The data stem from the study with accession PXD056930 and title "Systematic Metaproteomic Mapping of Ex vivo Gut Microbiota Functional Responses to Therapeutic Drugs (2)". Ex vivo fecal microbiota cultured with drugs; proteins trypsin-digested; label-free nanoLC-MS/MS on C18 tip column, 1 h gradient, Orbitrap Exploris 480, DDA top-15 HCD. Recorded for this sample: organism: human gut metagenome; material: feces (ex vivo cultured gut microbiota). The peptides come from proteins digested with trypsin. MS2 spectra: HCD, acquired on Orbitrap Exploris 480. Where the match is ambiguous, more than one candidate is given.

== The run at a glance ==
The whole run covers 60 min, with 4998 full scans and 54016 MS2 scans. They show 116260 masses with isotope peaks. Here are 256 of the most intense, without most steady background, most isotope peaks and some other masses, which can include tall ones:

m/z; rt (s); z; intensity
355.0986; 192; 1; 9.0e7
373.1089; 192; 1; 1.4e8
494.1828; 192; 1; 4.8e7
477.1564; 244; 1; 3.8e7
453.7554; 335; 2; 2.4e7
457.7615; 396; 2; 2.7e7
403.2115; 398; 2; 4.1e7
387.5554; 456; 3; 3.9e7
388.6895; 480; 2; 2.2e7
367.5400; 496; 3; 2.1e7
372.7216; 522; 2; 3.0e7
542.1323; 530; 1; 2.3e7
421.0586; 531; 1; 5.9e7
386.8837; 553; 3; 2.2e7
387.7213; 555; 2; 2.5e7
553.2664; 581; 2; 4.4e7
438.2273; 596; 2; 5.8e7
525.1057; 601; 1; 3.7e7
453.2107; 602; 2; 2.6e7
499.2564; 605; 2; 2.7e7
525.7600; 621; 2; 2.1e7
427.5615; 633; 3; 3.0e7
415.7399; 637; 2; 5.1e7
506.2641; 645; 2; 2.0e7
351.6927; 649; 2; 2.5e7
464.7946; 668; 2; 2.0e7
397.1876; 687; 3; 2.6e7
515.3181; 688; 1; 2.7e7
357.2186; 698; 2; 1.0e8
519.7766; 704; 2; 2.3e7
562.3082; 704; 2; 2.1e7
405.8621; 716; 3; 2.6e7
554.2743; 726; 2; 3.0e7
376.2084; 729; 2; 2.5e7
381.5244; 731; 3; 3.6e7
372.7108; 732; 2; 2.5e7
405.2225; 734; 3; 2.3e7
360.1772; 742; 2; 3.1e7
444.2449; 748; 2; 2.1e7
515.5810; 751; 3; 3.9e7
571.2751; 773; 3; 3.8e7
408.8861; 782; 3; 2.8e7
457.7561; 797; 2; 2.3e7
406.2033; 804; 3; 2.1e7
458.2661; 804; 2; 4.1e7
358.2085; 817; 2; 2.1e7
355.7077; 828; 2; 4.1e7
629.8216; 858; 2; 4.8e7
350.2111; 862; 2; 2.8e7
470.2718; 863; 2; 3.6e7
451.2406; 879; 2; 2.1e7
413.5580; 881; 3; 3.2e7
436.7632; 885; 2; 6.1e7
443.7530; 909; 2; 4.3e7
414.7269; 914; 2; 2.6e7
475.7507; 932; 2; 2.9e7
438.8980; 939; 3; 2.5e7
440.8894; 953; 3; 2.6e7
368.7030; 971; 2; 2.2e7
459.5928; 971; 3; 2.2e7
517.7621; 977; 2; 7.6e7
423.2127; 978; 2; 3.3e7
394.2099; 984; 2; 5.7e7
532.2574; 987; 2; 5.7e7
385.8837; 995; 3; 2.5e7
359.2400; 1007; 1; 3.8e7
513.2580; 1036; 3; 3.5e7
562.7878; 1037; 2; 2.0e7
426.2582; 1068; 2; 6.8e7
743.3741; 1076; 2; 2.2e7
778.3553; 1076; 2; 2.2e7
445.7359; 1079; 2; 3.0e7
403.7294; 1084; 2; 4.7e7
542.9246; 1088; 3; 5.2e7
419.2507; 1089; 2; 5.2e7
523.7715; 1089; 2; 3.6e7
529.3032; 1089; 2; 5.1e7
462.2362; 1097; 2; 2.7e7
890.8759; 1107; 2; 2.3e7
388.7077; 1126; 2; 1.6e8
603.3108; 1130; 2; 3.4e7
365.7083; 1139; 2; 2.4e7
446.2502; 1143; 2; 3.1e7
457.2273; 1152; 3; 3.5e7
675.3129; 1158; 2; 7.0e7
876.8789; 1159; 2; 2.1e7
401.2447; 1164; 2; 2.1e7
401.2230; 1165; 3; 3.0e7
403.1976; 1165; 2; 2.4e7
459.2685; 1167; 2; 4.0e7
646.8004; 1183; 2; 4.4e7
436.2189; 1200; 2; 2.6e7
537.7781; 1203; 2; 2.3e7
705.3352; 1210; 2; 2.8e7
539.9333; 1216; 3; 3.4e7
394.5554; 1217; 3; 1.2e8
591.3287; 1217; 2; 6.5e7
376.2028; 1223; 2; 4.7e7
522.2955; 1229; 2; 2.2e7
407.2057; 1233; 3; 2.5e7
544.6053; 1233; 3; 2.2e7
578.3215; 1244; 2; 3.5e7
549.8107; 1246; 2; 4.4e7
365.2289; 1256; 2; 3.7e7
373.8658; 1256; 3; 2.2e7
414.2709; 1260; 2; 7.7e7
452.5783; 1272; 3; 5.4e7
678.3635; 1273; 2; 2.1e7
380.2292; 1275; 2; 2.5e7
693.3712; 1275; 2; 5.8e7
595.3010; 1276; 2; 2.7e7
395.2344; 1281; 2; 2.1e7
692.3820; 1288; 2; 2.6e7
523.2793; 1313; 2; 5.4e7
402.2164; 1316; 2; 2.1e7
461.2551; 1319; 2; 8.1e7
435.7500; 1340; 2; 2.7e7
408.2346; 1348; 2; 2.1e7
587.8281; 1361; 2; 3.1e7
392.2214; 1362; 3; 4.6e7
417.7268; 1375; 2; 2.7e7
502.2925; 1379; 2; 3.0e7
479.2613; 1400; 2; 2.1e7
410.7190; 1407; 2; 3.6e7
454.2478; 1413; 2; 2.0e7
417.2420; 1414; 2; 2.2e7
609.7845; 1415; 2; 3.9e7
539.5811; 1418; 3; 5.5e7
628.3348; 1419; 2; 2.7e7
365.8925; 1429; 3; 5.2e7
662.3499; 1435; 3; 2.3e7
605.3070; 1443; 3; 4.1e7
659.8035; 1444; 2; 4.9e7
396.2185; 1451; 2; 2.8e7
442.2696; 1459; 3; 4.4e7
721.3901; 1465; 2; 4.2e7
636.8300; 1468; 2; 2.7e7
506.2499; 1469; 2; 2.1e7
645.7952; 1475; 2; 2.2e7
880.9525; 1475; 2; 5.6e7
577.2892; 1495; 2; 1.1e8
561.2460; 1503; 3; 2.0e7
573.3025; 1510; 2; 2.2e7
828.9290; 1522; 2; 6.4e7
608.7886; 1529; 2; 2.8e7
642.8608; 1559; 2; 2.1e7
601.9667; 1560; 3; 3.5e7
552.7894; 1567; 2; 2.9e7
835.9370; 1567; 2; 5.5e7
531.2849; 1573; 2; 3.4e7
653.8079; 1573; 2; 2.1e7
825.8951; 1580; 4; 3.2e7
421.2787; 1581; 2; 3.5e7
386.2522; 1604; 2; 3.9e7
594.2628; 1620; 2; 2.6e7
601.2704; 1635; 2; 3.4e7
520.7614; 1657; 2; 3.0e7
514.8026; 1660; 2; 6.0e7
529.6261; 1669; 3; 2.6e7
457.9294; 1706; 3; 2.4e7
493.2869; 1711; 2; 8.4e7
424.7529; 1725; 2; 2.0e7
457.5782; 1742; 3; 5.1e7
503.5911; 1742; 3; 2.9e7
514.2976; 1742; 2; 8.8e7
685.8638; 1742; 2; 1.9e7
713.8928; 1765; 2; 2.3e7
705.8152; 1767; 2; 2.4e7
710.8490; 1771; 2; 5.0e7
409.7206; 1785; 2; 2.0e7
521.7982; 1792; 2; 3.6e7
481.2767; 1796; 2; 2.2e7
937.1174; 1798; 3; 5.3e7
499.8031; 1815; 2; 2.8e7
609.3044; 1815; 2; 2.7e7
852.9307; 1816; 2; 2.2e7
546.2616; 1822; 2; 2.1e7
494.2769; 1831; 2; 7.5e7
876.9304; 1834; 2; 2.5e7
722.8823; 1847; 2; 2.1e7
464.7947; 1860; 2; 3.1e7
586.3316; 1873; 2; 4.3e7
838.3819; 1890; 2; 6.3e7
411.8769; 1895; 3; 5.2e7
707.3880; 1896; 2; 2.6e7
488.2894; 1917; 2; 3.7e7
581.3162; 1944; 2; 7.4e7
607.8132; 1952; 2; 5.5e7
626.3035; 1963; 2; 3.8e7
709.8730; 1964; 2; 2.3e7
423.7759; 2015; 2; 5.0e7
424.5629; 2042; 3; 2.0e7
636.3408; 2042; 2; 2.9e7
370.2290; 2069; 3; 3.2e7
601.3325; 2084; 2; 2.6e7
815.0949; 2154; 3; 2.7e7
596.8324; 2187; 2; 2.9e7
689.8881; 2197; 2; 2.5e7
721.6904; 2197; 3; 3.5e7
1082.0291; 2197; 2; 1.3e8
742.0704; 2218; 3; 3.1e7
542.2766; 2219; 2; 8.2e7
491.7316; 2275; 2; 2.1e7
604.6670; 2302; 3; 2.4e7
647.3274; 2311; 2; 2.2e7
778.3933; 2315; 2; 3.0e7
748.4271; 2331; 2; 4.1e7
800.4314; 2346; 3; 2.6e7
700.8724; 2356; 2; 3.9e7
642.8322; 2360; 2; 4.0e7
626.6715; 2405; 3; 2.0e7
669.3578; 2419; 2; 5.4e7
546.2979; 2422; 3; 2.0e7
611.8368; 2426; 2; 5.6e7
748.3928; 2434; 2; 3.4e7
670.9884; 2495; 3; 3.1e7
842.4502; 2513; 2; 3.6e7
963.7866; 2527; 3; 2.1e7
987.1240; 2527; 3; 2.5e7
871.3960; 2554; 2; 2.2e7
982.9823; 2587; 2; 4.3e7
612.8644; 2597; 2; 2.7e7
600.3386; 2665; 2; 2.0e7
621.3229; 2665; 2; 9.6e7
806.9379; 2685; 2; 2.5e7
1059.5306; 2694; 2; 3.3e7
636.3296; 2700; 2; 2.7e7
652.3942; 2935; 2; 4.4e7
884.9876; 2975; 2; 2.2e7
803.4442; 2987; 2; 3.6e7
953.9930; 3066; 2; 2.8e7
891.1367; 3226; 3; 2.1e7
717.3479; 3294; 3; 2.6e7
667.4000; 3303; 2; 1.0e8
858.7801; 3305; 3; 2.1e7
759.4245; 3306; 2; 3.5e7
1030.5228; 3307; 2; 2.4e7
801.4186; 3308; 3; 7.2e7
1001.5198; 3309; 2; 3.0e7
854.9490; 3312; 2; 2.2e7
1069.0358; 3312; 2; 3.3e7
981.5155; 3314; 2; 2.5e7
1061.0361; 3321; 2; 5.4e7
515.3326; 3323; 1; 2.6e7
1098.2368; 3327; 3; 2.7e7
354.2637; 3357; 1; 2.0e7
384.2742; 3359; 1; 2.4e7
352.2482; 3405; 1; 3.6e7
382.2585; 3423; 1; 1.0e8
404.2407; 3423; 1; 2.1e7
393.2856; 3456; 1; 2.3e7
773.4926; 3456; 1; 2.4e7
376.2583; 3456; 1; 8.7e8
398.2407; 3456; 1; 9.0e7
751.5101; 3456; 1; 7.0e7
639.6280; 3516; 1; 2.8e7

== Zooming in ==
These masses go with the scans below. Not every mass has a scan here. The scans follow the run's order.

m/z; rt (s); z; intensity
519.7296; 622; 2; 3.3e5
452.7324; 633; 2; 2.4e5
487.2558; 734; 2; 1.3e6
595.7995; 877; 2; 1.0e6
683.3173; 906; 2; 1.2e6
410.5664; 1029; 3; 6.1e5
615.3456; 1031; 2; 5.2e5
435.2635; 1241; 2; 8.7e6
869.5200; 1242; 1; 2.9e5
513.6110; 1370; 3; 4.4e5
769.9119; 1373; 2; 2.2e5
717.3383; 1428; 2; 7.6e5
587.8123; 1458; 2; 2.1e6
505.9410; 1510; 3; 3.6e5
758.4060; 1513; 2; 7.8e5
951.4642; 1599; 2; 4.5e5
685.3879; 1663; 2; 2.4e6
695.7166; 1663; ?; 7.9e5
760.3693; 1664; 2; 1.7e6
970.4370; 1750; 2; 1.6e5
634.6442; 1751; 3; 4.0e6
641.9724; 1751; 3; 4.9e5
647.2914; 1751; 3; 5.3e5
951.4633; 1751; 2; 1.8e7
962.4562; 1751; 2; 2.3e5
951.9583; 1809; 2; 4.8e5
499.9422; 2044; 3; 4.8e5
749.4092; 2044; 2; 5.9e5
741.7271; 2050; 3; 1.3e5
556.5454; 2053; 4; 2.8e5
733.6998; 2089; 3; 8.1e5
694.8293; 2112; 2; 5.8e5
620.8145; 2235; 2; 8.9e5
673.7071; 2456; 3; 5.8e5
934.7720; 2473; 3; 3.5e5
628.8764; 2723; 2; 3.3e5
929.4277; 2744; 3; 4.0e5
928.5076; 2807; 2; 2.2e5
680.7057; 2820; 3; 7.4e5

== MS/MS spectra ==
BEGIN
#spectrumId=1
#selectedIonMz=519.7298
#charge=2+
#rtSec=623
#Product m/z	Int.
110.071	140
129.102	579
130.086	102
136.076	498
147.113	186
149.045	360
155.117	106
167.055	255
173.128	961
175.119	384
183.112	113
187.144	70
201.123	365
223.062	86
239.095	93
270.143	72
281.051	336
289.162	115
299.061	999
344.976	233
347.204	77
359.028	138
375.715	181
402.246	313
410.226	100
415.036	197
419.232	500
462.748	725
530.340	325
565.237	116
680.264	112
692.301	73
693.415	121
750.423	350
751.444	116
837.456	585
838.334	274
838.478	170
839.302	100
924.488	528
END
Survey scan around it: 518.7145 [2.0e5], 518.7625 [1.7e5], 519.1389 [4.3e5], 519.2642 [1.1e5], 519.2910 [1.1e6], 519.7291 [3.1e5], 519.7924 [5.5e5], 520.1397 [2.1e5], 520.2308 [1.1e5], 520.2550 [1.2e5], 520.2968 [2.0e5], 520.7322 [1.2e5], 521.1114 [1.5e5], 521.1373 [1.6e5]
Assigned peaks: y1+ (175.12), y4+ (565.24), y5+ (680.26), y7+ (838.33), b2+ (201.12), b2-H2O+ (183.11), b3-H2O+ (270.14), a2+ (173.13)
Candidates, best first:
1) SLSADTC(cam)ER (0.98)
Apparently also in the isolation window: LSSGYKINR, 2+, precursor 519.29. Ions: y2+ (289.16), y3+ (402.25), y4+ (530.34), y6+ (750.42), y7+ (837.46), y8+ (924.49)

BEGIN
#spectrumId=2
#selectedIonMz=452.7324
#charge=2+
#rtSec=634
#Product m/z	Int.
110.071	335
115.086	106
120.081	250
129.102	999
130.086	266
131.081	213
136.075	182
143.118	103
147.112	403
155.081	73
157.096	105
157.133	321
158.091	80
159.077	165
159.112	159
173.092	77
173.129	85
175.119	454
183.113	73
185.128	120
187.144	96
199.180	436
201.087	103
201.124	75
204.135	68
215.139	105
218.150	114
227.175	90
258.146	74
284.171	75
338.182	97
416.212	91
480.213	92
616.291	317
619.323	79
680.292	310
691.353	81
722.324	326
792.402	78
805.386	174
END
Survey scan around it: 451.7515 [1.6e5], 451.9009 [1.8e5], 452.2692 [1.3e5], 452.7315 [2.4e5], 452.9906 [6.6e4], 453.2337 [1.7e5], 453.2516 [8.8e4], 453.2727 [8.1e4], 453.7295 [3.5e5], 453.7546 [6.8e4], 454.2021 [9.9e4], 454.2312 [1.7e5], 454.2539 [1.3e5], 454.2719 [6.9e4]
Assigned peaks: y1+ (147.11), y5+ (619.32), y7+ (805.39), b2+ (157.10), y1-NH3+ (130.09), a2+ (129.10), a3+ (258.15)
Candidates, best first:
1) VGEALC(cam)QK (0.98)

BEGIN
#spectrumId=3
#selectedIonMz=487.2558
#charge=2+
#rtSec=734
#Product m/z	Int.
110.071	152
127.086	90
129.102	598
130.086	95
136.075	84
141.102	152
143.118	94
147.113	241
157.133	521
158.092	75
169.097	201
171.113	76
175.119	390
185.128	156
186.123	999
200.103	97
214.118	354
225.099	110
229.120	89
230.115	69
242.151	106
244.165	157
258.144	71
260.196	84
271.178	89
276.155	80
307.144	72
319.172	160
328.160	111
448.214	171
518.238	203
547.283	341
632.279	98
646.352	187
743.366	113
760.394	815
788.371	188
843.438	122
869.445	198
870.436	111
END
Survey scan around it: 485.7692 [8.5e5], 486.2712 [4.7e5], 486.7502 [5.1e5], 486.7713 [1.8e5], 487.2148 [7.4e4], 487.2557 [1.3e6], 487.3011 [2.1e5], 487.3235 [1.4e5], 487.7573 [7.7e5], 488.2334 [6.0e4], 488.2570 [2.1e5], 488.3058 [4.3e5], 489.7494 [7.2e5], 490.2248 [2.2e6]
Assigned peaks: y1+ (175.12), y3+ (319.17), y4+ (448.21), y5+ (547.28), y6+ (646.35), y7+ (760.39), b2+ (214.12), b3+ (328.16), y1-NH3+ (158.09), y7-NH3+ (743.37), a2+ (186.12)
Candidates, best first:
1) NVNVVEGSR (0.99)

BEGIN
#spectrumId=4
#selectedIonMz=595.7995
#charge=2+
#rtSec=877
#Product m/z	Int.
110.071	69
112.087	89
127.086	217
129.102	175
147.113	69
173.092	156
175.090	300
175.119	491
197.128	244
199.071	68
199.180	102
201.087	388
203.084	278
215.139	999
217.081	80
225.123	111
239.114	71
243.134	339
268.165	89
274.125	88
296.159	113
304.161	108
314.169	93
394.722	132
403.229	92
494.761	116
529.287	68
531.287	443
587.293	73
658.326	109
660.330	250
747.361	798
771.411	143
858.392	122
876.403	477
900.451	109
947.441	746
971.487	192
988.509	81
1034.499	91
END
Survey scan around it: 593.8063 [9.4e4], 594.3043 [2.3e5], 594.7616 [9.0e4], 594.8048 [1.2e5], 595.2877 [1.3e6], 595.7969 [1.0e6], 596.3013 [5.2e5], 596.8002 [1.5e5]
Assigned peaks: y1+ (175.12), y6++ (394.72), y8+ (988.51), y8++ (494.76), b2+ (203.08), b3+ (274.13), y4-NH3+ (529.29), y5-NH3+ (658.33), y6-NH3+ (771.41), y7-NH3+ (900.45), y8-NH3+ (971.49), a2+ (175.09), parent-NH3++ (587.29), AEL-H2O internal (296.16), AEL internal (314.17), immonium R-NH3 (112.09)
Candidates, best first:
1) AMAELENTRR (0.80)

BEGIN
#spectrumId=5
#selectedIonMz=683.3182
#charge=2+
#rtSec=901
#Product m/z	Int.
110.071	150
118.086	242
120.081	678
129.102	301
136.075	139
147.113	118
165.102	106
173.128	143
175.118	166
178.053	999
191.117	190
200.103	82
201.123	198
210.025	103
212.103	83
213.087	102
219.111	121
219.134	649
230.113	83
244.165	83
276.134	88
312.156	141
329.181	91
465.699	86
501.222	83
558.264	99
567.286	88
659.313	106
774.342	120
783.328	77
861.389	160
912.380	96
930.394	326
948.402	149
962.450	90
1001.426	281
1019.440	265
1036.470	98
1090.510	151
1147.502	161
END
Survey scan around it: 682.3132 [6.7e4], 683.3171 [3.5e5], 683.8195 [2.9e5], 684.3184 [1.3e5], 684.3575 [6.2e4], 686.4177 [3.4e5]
Assigned peaks: y1+ (118.09), y2+ (219.13), b2+ (219.11), b5+ (558.26), b6+ (659.31), b7+ (774.34), b9+ (948.40), b10+ (1019.44), b11+ (1147.50), y2-H2O+ (201.12), y3-H2O+ (329.18), b9-H2O+ (930.39), b9-H2O++ (465.70), b10-H2O+ (1001.43), b10-H2O++ (501.22), a2+ (191.12), AQ internal (200.10), QT-H2O internal (212.10), QT internal (230.11), immonium H (110.07), immonium F (120.08)
Candidates, best first:
1) FATTHTDSSAQTV (0.99)

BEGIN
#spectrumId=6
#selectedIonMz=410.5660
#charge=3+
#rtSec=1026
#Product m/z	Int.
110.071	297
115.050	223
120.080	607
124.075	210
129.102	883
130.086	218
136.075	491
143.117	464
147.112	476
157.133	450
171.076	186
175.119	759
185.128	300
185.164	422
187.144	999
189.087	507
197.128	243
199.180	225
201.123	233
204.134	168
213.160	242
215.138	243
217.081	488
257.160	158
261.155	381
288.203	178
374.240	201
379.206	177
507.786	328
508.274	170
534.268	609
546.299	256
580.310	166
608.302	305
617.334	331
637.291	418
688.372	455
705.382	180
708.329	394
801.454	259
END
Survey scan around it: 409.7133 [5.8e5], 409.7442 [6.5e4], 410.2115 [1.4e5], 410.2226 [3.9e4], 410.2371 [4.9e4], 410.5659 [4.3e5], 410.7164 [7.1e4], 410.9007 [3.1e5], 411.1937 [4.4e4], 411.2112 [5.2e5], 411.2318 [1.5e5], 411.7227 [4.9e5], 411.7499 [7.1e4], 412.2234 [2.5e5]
Assigned peaks: y1+ (175.12), y5+ (546.30), y6+ (617.33), y7+ (688.37), y8+ (801.45), b2+ (217.08), a2+ (189.09)
Candidates, best first:
1) SEVILAAGGEKR (0.99)

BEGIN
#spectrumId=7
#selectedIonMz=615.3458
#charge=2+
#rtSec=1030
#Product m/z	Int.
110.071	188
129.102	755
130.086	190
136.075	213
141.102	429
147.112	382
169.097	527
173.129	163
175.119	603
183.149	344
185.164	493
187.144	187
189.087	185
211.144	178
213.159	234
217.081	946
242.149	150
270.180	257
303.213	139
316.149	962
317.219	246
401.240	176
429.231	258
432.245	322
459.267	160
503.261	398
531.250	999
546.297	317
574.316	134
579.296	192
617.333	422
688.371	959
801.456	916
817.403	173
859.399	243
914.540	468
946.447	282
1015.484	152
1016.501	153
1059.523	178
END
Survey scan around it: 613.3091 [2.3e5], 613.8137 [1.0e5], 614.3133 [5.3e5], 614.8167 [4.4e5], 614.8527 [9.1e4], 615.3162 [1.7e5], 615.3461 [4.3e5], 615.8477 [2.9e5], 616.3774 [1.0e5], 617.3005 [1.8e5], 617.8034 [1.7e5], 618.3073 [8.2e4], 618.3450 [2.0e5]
The same neutral mass as scan 6, in a different charge state and at about the same time. Shared peaks include scan 6's b2+, y1+, y5+, y6+, y7+ and y8+.
Assigned peaks: y1+ (175.12), y2+ (303.21), y5+ (546.30), y6+ (617.33), y7+ (688.37), y8+ (801.46), y9+ (914.54), b2+ (217.08), b3+ (316.15), b4+ (429.23), a2+ (189.09), a4+ (401.24), VI-CO internal (185.16), VI internal (213.16)
Candidates, best first:
1) SEVILAAGGEKR (0.99)

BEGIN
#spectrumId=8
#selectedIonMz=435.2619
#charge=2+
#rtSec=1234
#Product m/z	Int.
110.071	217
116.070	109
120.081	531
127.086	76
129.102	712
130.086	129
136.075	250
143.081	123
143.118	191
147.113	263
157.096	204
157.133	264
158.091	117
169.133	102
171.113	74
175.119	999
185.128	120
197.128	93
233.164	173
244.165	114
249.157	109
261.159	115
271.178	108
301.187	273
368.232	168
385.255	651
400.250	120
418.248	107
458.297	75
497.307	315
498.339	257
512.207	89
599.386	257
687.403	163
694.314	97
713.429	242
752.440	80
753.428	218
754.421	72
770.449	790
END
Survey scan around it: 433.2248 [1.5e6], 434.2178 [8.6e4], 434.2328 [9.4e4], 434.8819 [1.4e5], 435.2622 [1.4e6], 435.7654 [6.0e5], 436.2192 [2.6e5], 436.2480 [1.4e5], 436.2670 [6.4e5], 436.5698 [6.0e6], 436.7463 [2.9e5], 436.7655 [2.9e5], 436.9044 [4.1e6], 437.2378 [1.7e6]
Assigned peaks: y1+ (175.12), y3+ (385.26), y4+ (498.34), y5+ (599.39), y6+ (713.43), y7+ (770.45), b2+ (157.10), y1-NH3+ (158.09), y2-NH3+ (271.18), y3-NH3+ (368.23), y7-H2O+ (752.44), y7-NH3+ (753.43), a2+ (129.10)
Candidates, best first:
1) VGNTLPLR (0.99)

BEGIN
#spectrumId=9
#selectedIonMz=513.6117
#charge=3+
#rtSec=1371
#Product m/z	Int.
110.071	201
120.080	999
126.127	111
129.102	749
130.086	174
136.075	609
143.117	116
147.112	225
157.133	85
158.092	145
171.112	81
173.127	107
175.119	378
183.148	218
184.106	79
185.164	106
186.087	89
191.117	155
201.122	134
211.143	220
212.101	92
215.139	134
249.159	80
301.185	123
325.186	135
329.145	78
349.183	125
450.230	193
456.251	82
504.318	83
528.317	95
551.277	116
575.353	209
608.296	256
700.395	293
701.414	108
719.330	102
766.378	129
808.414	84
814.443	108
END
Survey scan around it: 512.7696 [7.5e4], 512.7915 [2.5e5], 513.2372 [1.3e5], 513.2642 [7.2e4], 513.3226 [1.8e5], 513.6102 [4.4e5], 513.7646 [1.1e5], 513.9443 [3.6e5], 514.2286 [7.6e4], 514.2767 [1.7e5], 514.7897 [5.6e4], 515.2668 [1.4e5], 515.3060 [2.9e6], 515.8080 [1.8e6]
Assigned peaks: y1+ (175.12), y3+ (349.18), y4+ (450.23), y5+ (551.28), y6+ (608.30), b4+ (504.32), b5+ (575.35), y1-NH3+ (158.09), y7-NH3+ (719.33), immonium Y (136.08)
Candidates, best first:
1) KYIVALDQGTTSSR (0.99)

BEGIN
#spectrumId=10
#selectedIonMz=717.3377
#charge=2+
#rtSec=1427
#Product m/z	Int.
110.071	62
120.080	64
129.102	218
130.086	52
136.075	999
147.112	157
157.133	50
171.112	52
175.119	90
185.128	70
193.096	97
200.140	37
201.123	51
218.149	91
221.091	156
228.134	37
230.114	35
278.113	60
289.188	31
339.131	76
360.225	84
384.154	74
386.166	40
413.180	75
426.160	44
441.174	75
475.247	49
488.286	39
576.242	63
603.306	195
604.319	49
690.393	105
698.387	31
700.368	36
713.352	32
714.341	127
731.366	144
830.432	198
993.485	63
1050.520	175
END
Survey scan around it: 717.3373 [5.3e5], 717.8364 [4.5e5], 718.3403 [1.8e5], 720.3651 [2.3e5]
Assigned peaks: y1+ (147.11), y2+ (218.15), y3+ (289.19), y4+ (360.23), y5+ (475.25), y7+ (603.31), y8+ (731.37), y9+ (830.43), y10+ (993.49), y11+ (1050.52), b2+ (221.09), b3+ (384.15), b4+ (441.17), y1-H2O+ (129.10), y1-NH3+ (130.09), y2-H2O+ (200.14), y2-NH3+ (201.12), y8-H2O+ (713.35), y8-NH3+ (714.34), a2+ (193.10), a4+ (413.18), VQ internal (228.13), GYG internal (278.11), immonium Y (136.08)
Candidates, best first:
1) YGYGYVQGADAAAK (0.99)

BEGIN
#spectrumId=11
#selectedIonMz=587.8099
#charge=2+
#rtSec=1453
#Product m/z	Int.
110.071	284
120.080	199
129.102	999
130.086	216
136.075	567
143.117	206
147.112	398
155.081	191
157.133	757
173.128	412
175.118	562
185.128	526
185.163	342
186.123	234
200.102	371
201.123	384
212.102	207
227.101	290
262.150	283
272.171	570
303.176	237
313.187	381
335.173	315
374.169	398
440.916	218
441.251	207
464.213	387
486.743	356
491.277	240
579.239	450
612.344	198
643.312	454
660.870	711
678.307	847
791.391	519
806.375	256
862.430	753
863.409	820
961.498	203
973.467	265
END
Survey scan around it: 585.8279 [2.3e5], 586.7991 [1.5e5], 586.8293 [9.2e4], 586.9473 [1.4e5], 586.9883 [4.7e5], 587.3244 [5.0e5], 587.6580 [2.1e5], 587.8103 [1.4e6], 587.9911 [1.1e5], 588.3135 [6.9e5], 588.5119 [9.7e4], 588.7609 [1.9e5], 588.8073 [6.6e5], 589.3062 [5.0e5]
Assigned peaks: y1+ (147.11), y3+ (335.17), y4+ (464.21), y5+ (579.24), y6+ (678.31), y7+ (791.39), y8+ (862.43), b2+ (185.13), b3+ (313.19), y1-H2O+ (129.10), y1-NH3+ (130.09), y9-NH3+ (973.47), y9-H2O++ (486.74), a2+ (157.13)
Candidates, best first:
1) LAQAIVDEGMK (0.99)

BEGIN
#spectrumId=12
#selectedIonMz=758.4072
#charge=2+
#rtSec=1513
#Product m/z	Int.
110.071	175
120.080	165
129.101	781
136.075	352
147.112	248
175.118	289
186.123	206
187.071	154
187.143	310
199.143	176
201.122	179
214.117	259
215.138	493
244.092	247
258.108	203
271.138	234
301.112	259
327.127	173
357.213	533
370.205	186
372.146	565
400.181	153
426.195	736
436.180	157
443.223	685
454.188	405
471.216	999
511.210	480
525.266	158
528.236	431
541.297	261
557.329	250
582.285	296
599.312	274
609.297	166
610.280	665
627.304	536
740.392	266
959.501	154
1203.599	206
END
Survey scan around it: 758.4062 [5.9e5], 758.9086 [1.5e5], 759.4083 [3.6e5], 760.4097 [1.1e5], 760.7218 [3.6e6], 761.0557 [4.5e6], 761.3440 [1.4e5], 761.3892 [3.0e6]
Assigned peaks: y1+ (147.11), y5+ (557.33), b2+ (215.14), b8+ (959.50), y1-H2O+ (129.10), y2-NH3+ (201.12), a2+ (187.14)
Candidates, best first:
1) TLVLEC(cam)KDPEIAK (0.90)

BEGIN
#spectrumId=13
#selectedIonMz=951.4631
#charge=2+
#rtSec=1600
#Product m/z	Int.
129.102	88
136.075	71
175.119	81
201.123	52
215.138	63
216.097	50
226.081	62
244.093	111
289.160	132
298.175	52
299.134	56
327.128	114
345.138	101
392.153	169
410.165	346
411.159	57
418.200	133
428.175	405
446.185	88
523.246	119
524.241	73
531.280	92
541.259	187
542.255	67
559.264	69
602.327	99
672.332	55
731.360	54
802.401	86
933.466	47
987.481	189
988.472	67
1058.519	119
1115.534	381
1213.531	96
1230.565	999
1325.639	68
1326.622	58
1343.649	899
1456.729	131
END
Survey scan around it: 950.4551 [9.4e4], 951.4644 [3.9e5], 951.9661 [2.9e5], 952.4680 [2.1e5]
Assigned peaks: y1+ (175.12), y2+ (289.16), y3+ (418.20), y4+ (531.28), y5+ (602.33), y6+ (731.36), y7+ (802.40), y9+ (987.48), y10+ (1058.52), y11+ (1115.53), y12+ (1230.57), y13+ (1343.65), y13++ (672.33), y14+ (1456.73), b2+ (244.09), b3+ (345.14), b4+ (446.19), b5+ (559.26), y12-NH3+ (1213.53), y13-H2O+ (1325.64), y13-NH3+ (1326.62), b2-H2O+ (226.08), b3-H2O+ (327.13), b4-H2O+ (428.18), b5-H2O+ (541.26), a2+ (216.10), TI internal (215.14)
Candidates, best first:
1) ENTTIIDGAGQAEAIENR (0.99)

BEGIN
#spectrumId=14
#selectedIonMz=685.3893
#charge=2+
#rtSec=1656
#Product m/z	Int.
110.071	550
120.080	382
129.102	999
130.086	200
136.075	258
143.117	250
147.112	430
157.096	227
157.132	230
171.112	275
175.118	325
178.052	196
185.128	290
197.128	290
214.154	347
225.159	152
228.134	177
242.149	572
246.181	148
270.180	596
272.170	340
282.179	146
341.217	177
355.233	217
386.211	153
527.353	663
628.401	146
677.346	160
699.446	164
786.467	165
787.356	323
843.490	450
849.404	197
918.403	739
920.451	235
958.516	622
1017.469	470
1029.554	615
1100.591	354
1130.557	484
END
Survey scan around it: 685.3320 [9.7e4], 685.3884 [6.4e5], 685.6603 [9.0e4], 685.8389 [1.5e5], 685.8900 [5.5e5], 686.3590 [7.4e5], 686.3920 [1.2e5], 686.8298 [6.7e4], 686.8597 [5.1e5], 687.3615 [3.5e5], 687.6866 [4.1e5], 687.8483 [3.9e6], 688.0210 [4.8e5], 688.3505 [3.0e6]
Assigned peaks: y1+ (147.11), y2+ (246.18), y5+ (527.35), y6+ (628.40), y8+ (786.47), y9+ (843.49), y10+ (958.52), y11+ (1029.55), y12+ (1100.59), b2+ (157.10), b3+ (270.18), b4+ (341.22), y1-NH3+ (130.09), a2+ (129.10), GL-CO internal (143.12), LA-CO internal (157.13), GL internal (171.11), LA internal (185.13), PAL internal (282.18)
Candidates, best first:
1) VGLAADGSATPALVK (0.99)
Apparently also in the isolation window: QLLVMTNADNPR, 2+, precursor 686.36. Ions: y1+ (175.12), b2+ (242.15), y2+ (272.17), b3+ (355.23), y3+ (386.21), y8+ (918.40), y9+ (1017.47), y10+ (1130.56)

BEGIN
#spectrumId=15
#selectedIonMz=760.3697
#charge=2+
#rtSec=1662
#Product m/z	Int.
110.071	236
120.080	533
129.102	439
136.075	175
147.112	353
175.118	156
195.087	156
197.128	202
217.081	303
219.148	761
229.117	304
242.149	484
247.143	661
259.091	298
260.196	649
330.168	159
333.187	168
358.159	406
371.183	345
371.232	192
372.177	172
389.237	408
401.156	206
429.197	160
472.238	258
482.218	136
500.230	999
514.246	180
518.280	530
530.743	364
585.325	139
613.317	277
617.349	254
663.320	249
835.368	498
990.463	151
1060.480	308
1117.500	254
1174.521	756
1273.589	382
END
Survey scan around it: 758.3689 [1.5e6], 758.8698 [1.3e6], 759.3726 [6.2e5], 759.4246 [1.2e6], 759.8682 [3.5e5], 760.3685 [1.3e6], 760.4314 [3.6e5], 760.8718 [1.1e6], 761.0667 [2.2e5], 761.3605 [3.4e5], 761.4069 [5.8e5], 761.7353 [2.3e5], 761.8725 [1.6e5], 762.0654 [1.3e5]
Assigned peaks: y1+ (175.12), y3+ (333.19), y6+ (663.32), y8+ (835.37), y9++ (482.22), y10+ (1060.48), y10++ (530.74), y11+ (1117.50), y12+ (1174.52), y13+ (1273.59), b2+ (247.14), a2+ (219.15), immonium F (120.08)
Candidates, best first:
1) FVVGGPQGDC(cam)GLTGR (0.99)

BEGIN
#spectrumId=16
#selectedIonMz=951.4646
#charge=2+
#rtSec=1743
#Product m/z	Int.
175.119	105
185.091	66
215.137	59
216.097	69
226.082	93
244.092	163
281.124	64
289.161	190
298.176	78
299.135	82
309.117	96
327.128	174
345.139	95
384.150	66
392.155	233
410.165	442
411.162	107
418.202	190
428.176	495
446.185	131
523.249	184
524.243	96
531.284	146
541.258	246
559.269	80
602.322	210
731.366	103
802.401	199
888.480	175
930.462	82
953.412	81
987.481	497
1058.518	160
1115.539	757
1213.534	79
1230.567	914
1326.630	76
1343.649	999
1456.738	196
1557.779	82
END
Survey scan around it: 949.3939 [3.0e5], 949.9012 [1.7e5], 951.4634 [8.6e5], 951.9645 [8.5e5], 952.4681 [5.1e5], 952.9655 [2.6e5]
The same precursor as scan 13, but 2 min later. Shared peaks include that scan's y6+, y7+, y9+, y10+, y11+, y12+, y13+ and y14+.
Assigned peaks: y1+ (175.12), y2+ (289.16), y3+ (418.20), y4+ (531.28), y5+ (602.32), y6+ (731.37), y7+ (802.40), y8+ (930.46), y9+ (987.48), y10+ (1058.52), y11+ (1115.54), y12+ (1230.57), y13+ (1343.65), y14+ (1456.74), y15+ (1557.78), b2+ (244.09), b3+ (345.14), b4+ (446.19), b5+ (559.27), y12-NH3+ (1213.53), y13-NH3+ (1326.63), b2-H2O+ (226.08), b3-H2O+ (327.13), b4-H2O+ (428.18), b5-H2O+ (541.26), a2+ (216.10), TI internal (215.14)
Candidates, best first:
1) ENTTIIDGAGQAEAIENR (0.99)

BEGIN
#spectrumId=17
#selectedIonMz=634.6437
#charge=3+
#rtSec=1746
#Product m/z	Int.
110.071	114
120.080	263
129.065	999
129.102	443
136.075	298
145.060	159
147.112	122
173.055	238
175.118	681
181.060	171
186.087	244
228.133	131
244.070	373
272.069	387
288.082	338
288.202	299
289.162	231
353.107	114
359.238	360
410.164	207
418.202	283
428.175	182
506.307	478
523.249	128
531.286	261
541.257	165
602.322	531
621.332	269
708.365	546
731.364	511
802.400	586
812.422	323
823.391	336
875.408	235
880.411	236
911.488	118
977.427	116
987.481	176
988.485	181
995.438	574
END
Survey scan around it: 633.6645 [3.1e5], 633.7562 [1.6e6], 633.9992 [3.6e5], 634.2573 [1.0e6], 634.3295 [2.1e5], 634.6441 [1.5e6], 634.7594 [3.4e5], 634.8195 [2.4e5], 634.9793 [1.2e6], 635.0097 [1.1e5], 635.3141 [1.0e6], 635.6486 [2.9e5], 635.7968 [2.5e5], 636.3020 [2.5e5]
The same neutral mass as scan 13, in a different charge state, but 2 min later. The peaks in common include that scan's y1+, y2+, y3+, y4+, y5+, y6+, y7+ and y9+.
Assigned peaks: y1+ (175.12), y2+ (289.16), y3+ (418.20), y4+ (531.29), y5+ (602.32), y6+ (731.36), y7+ (802.40), y9+ (987.48), b4-H2O+ (428.18), b5-H2O+ (541.26), GAG internal (186.09), y9+ 13C (988.49)
Candidates, best first:
1) ENTTIIDGAGQAEAIENR (0.90)

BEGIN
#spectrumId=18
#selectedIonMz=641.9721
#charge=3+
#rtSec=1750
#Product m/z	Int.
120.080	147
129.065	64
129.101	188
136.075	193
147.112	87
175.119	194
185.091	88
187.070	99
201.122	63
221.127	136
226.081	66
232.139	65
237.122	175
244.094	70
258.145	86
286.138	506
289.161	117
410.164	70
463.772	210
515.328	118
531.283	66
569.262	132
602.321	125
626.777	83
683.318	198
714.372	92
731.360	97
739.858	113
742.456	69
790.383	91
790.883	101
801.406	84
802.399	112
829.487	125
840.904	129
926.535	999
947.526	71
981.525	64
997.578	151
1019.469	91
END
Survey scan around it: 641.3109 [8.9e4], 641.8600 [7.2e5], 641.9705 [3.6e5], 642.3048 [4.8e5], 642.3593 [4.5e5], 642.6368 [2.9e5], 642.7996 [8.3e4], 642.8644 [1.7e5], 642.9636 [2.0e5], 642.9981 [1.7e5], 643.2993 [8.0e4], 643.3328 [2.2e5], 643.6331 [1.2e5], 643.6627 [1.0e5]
Compared with scan 16, the neutral mass is about 21.98 Da heavier. Recurring here: scan 16's b2+, y1+, y2+, y4+, y5+, y6+ and y7+.
Assigned peaks: y1+ (175.12), y2+ (289.16), y4+ (531.28), y5+ (602.32), y6+ (731.36), y7+ (802.40), y12++ (626.78), y13++ (683.32), y14++ (739.86), y15++ (790.38), y16++ (840.90), b2+ (244.09), b2-H2O+ (226.08), y15++ 13C (790.88)
Candidates, best first:
1) ENTTIIDGAGQAEAIENR + a sodium ion in place of a proton (+21.982 Da) (site open) (0.90)

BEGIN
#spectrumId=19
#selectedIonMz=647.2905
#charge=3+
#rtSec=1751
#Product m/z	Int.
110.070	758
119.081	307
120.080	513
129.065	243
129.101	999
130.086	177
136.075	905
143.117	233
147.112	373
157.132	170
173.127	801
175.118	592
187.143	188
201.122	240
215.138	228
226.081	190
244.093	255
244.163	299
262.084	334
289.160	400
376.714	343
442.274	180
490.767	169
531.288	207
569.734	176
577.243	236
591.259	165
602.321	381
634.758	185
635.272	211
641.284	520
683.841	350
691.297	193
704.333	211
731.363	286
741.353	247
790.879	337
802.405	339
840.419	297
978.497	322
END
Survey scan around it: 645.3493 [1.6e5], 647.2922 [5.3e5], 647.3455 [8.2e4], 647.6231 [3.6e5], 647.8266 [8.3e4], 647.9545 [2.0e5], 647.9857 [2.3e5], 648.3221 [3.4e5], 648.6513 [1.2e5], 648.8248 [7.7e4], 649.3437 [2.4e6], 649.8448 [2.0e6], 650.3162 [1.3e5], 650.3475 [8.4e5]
Relative to scan 16, the neutral mass is about 37.94 Da heavier. The peaks in common include that scan's b2+, y1+, y2+, y4+, y5+, y6+ and y7+.
Assigned peaks: y1+ (175.12), y2+ (289.16), y4+ (531.29), y5+ (602.32), y6+ (731.36), y7+ (802.41), y12++ (634.76), y13++ (691.30), b2+ (244.09), b2-H2O+ (226.08), parent-H2O+++ (641.28)
Candidates, best first:
1) ENTTIIDGAGQAEAIENR with a calcium ion in place of two protons (+37.947 Da) (unlocalised) (0.90)

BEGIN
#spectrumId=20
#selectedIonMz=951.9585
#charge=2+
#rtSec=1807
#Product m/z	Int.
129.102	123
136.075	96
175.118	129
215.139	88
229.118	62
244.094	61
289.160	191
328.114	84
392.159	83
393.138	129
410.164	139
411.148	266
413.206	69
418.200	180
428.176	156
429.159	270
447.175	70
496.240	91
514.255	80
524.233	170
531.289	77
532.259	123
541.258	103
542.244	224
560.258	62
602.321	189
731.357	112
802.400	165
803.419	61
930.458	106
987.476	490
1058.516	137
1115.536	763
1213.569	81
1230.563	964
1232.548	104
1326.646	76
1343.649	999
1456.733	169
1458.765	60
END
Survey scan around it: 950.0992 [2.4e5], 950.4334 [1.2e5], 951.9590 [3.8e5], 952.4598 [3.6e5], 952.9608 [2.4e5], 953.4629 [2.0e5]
Compared with scan 16, the neutral mass is about 0.99 Da heavier. Recurring here: that scan's y7+, y8+, y9+, y10+, y11+, y12+, y13+ and y14+. Moved by the same mass: scan 16's b5+ to 560.26.
Assigned peaks: y1+ (175.12), y2+ (289.16), y3+ (418.20), y4+ (531.29), y5+ (602.32), y6+ (731.36), y7+ (802.40), y8+ (930.46), y9+ (987.48), y10+ (1058.52), y11+ (1115.54), y12+ (1230.56), y13+ (1343.65), y14+ (1456.73), b5+ (560.26), y4-NH3+ (514.26), b3-H2O+ (328.11), b4-H2O+ (429.16), b5-H2O+ (542.24), a5+ (532.26), TI internal (215.14), ID internal (229.12)
Candidates, best first:
1) EN(deam)TTIIDGAGQAEAIENR (0.85)

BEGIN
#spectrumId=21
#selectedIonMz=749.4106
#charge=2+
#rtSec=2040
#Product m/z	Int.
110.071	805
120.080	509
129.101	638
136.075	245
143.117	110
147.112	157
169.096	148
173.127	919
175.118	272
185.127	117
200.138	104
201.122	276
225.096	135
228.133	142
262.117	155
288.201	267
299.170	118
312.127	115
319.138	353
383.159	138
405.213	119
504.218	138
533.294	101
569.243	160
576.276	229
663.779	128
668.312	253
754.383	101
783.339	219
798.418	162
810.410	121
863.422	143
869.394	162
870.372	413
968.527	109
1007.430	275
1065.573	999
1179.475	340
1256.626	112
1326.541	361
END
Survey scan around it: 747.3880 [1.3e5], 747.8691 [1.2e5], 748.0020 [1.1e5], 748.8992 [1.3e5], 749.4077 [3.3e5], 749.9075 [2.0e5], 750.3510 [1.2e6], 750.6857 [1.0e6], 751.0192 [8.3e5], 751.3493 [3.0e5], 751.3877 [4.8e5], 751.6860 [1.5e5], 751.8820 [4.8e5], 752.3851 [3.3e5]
Assigned peaks: y1+ (147.11), y5+ (576.28), y8+ (863.42), y11+ (1256.63), y1-H2O+ (129.10), y2-H2O+ (200.14), y2-NH3+ (201.12), immonium F (120.08)
Candidates, best first:
1) KIFFVSVTPC(cam)TAK (0.90)

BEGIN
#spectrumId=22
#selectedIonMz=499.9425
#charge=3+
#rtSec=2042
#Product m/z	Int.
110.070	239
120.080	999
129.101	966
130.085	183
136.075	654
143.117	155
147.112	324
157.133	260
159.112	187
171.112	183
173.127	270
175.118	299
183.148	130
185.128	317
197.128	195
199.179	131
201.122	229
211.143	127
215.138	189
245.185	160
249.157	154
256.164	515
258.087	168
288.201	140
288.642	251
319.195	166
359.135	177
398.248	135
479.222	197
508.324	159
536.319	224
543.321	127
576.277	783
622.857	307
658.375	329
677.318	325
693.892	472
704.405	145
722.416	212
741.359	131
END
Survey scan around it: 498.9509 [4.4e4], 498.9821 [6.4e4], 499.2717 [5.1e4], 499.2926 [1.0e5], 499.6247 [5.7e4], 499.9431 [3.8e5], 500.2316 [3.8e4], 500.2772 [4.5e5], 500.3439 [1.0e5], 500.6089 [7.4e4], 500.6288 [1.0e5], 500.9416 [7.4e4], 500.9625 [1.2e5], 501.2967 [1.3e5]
Assigned peaks: y1+ (147.11), y3+ (319.20), y4+ (479.22), y5+ (576.28), y5++ (288.64), y6+ (677.32), b4+ (536.32), b6+ (722.42), y1-H2O+ (129.10), y1-NH3+ (130.09), y2-NH3+ (201.12), b6-H2O+ (704.41), a4+ (508.32), TPC(cam) internal (359.14), immonium F (120.08)
Candidates, best first:
1) KIFFVSVTPC(cam)TAK (0.99)

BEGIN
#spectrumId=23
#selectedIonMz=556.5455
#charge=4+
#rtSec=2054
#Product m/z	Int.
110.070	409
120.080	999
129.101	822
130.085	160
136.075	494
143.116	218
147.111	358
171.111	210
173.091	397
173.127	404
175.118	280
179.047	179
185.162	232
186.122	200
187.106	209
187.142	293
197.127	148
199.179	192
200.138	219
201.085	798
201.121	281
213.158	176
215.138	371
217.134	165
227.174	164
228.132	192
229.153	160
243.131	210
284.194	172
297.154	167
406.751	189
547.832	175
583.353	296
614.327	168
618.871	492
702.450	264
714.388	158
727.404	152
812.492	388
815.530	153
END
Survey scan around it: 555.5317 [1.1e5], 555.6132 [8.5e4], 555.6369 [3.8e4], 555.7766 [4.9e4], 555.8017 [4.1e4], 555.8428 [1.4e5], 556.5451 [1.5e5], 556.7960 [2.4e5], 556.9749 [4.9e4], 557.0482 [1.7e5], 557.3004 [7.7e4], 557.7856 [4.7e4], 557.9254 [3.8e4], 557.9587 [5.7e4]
Assigned peaks: y1+ (147.11), y7+ (702.45), y8+ (815.53), y11++ (547.83), y12++ (583.35), y13++ (618.87), b2+ (201.09), y1-H2O+ (129.10), y1-NH3+ (130.09), a2+ (173.09), immonium H (110.07)
Candidates, best first:
1) AELENTDDVAAAAHLGTVIGKK (0.90)

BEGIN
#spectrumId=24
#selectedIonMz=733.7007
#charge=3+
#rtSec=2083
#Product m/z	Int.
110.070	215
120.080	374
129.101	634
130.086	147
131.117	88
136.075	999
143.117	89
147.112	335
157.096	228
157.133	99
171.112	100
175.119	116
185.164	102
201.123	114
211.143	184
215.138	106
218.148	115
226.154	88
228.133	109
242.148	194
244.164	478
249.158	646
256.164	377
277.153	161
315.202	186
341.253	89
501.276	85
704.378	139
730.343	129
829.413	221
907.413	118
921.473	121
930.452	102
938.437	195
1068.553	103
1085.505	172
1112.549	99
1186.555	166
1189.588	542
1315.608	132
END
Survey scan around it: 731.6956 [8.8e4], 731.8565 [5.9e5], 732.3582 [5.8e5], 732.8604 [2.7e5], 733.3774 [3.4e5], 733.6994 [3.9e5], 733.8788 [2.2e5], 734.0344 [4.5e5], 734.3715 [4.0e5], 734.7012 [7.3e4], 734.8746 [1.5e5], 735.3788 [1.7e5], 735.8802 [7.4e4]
Assigned peaks: y1+ (147.11), y2+ (244.16), y3+ (315.20), y4+ (501.28), y8+ (938.44), y9+ (1085.51), y10+ (1186.56), y11+ (1315.61), b2+ (157.10), b3+ (256.16), y1-NH3+ (130.09), y2-H2O+ (226.15), y16-NH3++ (907.41), a2+ (129.10), LQ internal (242.15), immonium H (110.07), immonium F (120.08)
Candidates, best first:
1) VGVLQGTTQETFGNEHWAPK (0.99)

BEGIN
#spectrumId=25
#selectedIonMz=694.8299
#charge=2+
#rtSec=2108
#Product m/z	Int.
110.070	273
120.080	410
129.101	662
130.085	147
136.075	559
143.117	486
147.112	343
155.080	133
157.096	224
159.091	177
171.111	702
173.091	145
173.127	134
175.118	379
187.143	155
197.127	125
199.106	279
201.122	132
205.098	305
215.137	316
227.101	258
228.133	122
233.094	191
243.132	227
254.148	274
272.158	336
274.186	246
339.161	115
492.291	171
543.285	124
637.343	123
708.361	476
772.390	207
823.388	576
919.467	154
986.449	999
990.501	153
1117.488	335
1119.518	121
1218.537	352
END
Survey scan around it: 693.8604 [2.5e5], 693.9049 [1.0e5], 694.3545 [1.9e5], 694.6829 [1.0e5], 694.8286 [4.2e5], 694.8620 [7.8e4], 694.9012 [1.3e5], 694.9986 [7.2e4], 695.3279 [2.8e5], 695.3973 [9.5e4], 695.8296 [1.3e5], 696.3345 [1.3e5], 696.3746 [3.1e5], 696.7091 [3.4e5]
Assigned peaks: y1+ (175.12), y4+ (492.29), y6+ (708.36), y7+ (823.39), y8+ (986.45), y9+ (1117.49), y10+ (1218.54), b2+ (171.11), b3+ (272.16), b3-H2O+ (254.15), a2+ (143.12), AT-H2O internal (155.08), AT internal (173.09), TM-CO internal (205.10), EL-CO internal (215.14), TM internal (233.09), EL internal (243.13), immonium F (120.08), immonium Y (136.08)
Candidates, best first:
1) VATMYDSELGFR (0.99)

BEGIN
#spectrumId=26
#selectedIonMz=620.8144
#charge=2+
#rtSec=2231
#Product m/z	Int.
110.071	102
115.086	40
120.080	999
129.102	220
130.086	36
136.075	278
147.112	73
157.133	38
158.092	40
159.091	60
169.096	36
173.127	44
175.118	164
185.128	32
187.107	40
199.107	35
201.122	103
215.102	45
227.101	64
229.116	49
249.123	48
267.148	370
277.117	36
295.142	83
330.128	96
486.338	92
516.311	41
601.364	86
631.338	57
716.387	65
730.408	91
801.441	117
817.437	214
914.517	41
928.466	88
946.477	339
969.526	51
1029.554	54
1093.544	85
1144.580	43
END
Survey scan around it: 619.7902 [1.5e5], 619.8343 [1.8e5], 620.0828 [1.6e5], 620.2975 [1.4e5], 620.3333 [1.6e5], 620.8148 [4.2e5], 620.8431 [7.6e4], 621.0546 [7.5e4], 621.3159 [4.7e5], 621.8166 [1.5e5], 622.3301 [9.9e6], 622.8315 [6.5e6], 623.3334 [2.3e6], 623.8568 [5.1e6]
Assigned peaks: y1+ (175.12), y4+ (486.34), y5+ (601.36), y6+ (716.39), y7+ (817.44), y8+ (946.48), y9+ (1093.54), b2+ (295.14), y1-NH3+ (158.09), y8-H2O+ (928.47), a2+ (267.15), DL-CO internal (201.12), DL internal (229.12), FE-CO internal (249.12), FE internal (277.12), immonium F (120.08)
Candidates, best first:
1) FFETDDLVVR (0.99)

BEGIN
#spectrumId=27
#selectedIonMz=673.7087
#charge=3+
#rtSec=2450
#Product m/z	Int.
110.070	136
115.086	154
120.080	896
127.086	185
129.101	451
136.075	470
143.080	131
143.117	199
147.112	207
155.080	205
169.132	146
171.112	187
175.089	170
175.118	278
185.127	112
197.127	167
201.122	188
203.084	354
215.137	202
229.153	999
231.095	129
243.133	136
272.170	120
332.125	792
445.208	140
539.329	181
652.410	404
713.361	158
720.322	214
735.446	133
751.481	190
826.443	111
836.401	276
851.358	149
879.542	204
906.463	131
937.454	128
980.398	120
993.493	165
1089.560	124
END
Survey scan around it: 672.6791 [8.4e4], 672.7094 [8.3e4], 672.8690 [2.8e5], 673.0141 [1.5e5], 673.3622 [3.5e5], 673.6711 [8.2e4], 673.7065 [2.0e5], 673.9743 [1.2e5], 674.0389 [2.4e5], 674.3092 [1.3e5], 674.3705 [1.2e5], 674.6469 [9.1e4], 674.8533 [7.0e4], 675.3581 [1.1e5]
Assigned peaks: y1+ (147.11), y10+ (906.46), y11+ (993.49), b5+ (539.33), b6+ (652.41), b7+ (751.48), b8+ (879.54), y1-H2O+ (129.10), b2-NH3++ (120.08)
Candidates, best first:
1) VRSPVIVQFSN(deam)GGAAFIAGK (0.80)

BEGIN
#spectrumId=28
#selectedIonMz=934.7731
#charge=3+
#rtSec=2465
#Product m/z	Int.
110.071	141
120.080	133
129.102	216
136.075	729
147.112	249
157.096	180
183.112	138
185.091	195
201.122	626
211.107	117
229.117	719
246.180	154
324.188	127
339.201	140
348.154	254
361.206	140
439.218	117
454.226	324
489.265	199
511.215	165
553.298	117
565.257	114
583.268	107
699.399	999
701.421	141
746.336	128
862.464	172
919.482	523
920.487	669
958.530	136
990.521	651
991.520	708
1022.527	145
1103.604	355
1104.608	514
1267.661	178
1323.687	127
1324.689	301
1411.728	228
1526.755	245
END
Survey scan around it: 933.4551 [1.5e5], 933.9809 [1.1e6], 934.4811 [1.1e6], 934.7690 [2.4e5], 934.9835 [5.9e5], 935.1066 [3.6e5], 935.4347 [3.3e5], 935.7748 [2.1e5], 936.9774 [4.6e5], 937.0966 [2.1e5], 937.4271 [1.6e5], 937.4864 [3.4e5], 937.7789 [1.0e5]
Assigned peaks: y1+ (147.11), y9+ (1022.53), b2+ (185.09), b3+ (348.15), b4+ (511.22), y1-H2O+ (129.10), y9-CH4SO+ (958.53), a2+ (157.10), immonium H (110.07), immonium F (120.08), immonium Y (136.08)
Candidates, best first:
1) SPYYINQADFVAC(cam)HNPAYVIQGM(ox)K (0.60)

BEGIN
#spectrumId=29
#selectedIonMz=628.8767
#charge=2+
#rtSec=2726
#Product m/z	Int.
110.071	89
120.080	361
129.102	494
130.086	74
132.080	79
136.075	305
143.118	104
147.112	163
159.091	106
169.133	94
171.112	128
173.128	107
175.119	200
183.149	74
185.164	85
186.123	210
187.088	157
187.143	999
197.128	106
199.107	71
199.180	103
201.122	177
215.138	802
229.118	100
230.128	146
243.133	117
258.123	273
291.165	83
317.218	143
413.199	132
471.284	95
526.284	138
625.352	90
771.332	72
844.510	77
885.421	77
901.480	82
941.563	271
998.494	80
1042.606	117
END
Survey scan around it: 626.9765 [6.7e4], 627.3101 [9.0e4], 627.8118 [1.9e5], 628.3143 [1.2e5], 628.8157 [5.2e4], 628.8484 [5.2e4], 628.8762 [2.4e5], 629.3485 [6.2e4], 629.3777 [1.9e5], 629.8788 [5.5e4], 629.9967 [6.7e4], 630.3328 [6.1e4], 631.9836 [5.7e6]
Assigned peaks: y3+ (317.22), y8+ (844.51), y9+ (941.56), y9++ (471.28), y10+ (1042.61), b2+ (215.14), b2-H2O+ (197.13), a2+ (187.14), PSLD internal (413.20), PSLDL internal (526.28), PSLDLV internal (625.35)
Candidates, best first:
1) TLTPSLDLVGKI (0.80)

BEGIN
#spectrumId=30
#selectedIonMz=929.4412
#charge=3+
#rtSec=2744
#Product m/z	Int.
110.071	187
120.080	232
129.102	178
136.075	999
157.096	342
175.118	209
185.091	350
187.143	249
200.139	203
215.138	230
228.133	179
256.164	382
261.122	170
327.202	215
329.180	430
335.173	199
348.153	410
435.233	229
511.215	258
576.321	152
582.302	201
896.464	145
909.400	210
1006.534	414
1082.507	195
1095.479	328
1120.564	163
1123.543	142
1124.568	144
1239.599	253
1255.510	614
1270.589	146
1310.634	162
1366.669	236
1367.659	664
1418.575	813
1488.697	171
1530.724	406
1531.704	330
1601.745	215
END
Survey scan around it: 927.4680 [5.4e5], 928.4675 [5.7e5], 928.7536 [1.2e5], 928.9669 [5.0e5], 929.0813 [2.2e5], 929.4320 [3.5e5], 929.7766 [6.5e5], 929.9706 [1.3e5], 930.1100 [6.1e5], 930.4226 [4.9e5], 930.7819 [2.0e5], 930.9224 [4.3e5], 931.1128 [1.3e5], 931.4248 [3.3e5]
Assigned peaks: y3+ (335.17), y5+ (576.32), y9+ (1006.53), y10+ (1120.56), y13+ (1488.70), b2+ (185.09), b3+ (348.15), b4+ (511.22), y1-H2O+ (129.10), y2-NH3+ (261.12), a2+ (157.10), immonium H (110.07), immonium F (120.08), immonium Y (136.08)
Candidates, best first:
1) SPYYINQADFVAC(cam)HNPAYVIQGMK (0.90)
Apparently also in the isolation window: TLNIYC(cam)WNEEFQSR, 2+, precursor 930.42. Ions: y1+ (175.12), b2+ (215.14), b3+ (329.18), y7+ (909.40), y8+ (1095.48), y9+ (1255.51), y10+ (1418.58)

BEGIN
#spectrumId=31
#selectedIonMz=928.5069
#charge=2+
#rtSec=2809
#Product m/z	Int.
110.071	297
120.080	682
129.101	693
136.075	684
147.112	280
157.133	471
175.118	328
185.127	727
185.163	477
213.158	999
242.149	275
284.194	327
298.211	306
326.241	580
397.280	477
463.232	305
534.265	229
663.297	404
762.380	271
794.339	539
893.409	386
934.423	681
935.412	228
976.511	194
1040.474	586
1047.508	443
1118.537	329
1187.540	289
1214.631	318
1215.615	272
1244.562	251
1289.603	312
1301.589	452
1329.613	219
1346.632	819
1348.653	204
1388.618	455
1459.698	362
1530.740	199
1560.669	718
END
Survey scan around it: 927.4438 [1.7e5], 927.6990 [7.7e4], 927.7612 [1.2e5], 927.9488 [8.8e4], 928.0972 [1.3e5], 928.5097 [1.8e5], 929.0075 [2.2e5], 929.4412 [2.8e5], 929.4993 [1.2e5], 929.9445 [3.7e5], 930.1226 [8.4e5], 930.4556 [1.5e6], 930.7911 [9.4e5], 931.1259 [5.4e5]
Assigned peaks: y1+ (147.11), y4+ (463.23), y5+ (534.27), y7+ (762.38), y9+ (934.42), y10+ (1047.51), y11+ (1118.54), y13+ (1289.60), y14+ (1346.63), y15+ (1459.70), y16+ (1530.74), b2+ (213.16), b3+ (326.24), b4+ (397.28), y1-H2O+ (129.10), y14-NH3+ (1329.61), a2+ (185.16), ALG internal (242.15), VLA internal (284.19)
Candidates, best first:
1) IVLALGGNALGDDLAGQMK (0.90)
Apparently also in the isolation window: ALLGDSGGFFVMGTEGSGR, 2+, precursor 929.43. Ions: y1+ (175.12), b2+ (185.13), b3+ (298.21), y7+ (663.30), y8+ (794.34), y9+ (893.41), y10+ (1040.47), y11+ (1187.54), y12+ (1244.56), y13+ (1301.59), y14+ (1388.62), y16+ (1560.67)

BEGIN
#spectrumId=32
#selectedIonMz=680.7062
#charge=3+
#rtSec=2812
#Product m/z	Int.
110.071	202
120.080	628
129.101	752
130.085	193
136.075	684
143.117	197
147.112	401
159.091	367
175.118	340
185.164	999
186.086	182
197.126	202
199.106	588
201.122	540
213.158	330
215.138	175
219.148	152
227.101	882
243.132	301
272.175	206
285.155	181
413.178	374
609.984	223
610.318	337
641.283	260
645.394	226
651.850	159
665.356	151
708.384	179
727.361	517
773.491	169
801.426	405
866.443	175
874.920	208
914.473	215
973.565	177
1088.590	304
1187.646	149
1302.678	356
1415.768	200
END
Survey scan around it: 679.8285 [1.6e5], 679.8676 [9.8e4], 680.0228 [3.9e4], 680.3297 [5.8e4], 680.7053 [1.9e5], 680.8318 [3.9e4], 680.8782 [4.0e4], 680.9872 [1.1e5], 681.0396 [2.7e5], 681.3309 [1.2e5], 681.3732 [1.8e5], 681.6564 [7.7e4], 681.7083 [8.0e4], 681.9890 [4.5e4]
Assigned peaks: y1+ (147.11), y6+ (645.39), y7+ (773.49), y9+ (973.57), y10+ (1088.59), y11+ (1187.65), y12+ (1302.68), y12++ (651.85), y13+ (1415.77), y13++ (708.38), y14++ (801.43), y16++ (914.47), y16+++ (609.98), b2+ (213.16), y1-H2O+ (129.10), y1-NH3+ (130.09), a2+ (185.16), PEW internal (413.18), immonium W (159.09), y16+++ 13C (610.32)
Candidates, best first:
1) IVPEWLDVDAEKLQGTVK (0.99)

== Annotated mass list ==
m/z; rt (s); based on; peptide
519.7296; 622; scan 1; SLSADTC(cam)ER
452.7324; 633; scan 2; VGEALC(cam)QK
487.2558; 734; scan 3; NVNVVEGSR
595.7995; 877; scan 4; AMAELENTRR (uncertain)
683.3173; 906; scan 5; FATTHTDSSAQTV
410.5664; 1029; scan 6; SEVILAAGGEKR
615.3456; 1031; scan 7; SEVILAAGGEKR
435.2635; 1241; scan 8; VGNTLPLR
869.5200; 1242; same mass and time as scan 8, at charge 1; VGNTLPLR
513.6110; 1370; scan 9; KYIVALDQGTTSSR
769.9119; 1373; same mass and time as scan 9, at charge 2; KYIVALDQGTTSSR
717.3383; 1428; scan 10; YGYGYVQGADAAAK
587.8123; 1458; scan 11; LAQAIVDEGMK
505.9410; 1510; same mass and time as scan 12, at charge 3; TLVLEC(cam)KDPEIAK
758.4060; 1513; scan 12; TLVLEC(cam)KDPEIAK
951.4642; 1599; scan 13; ENTTIIDGAGQAEAIENR
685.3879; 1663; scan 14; VGLAADGSATPALVK
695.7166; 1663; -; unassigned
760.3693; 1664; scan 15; FVVGGPQGDC(cam)GLTGR
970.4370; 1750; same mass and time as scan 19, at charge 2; ENTTIIDGAGQAEAIENR, carrying a calcium ion in place of two protons (+37.947 Da) at an undetermined site
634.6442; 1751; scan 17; ENTTIIDGAGQAEAIENR
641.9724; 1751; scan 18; ENTTIIDGAGQAEAIENR plus a sodium ion in place of a proton (+21.982 Da), site not determined
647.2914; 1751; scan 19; ENTTIIDGAGQAEAIENR, carrying a calcium ion in place of two protons (+37.947 Da) at an undetermined site
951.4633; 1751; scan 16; ENTTIIDGAGQAEAIENR
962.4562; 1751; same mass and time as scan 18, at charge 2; ENTTIIDGAGQAEAIENR with a sodium ion in place of a proton (+21.982 Da); the site is not settled
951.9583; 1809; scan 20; EN(deam)TTIIDGAGQAEAIENR
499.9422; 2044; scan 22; KIFFVSVTPC(cam)TAK
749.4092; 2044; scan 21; KIFFVSVTPC(cam)TAK
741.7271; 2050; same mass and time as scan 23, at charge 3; AELENTDDVAAAAHLGTVIGKK
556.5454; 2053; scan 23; AELENTDDVAAAAHLGTVIGKK
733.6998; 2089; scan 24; VGVLQGTTQETFGNEHWAPK
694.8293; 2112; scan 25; VATMYDSELGFR
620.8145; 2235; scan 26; FFETDDLVVR
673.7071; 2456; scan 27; VRSPVIVQFSN(deam)GGAAFIAGK (uncertain)
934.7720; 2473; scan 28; SPYYINQADFVAC(cam)HNPAYVIQGM(ox)K (uncertain)
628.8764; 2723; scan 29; TLTPSLDLVGKI (uncertain)
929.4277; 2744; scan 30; SPYYINQADFVAC(cam)HNPAYVIQGMK
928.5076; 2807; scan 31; IVLALGGNALGDDLAGQMK
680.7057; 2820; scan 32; IVPEWLDVDAEKLQGTVK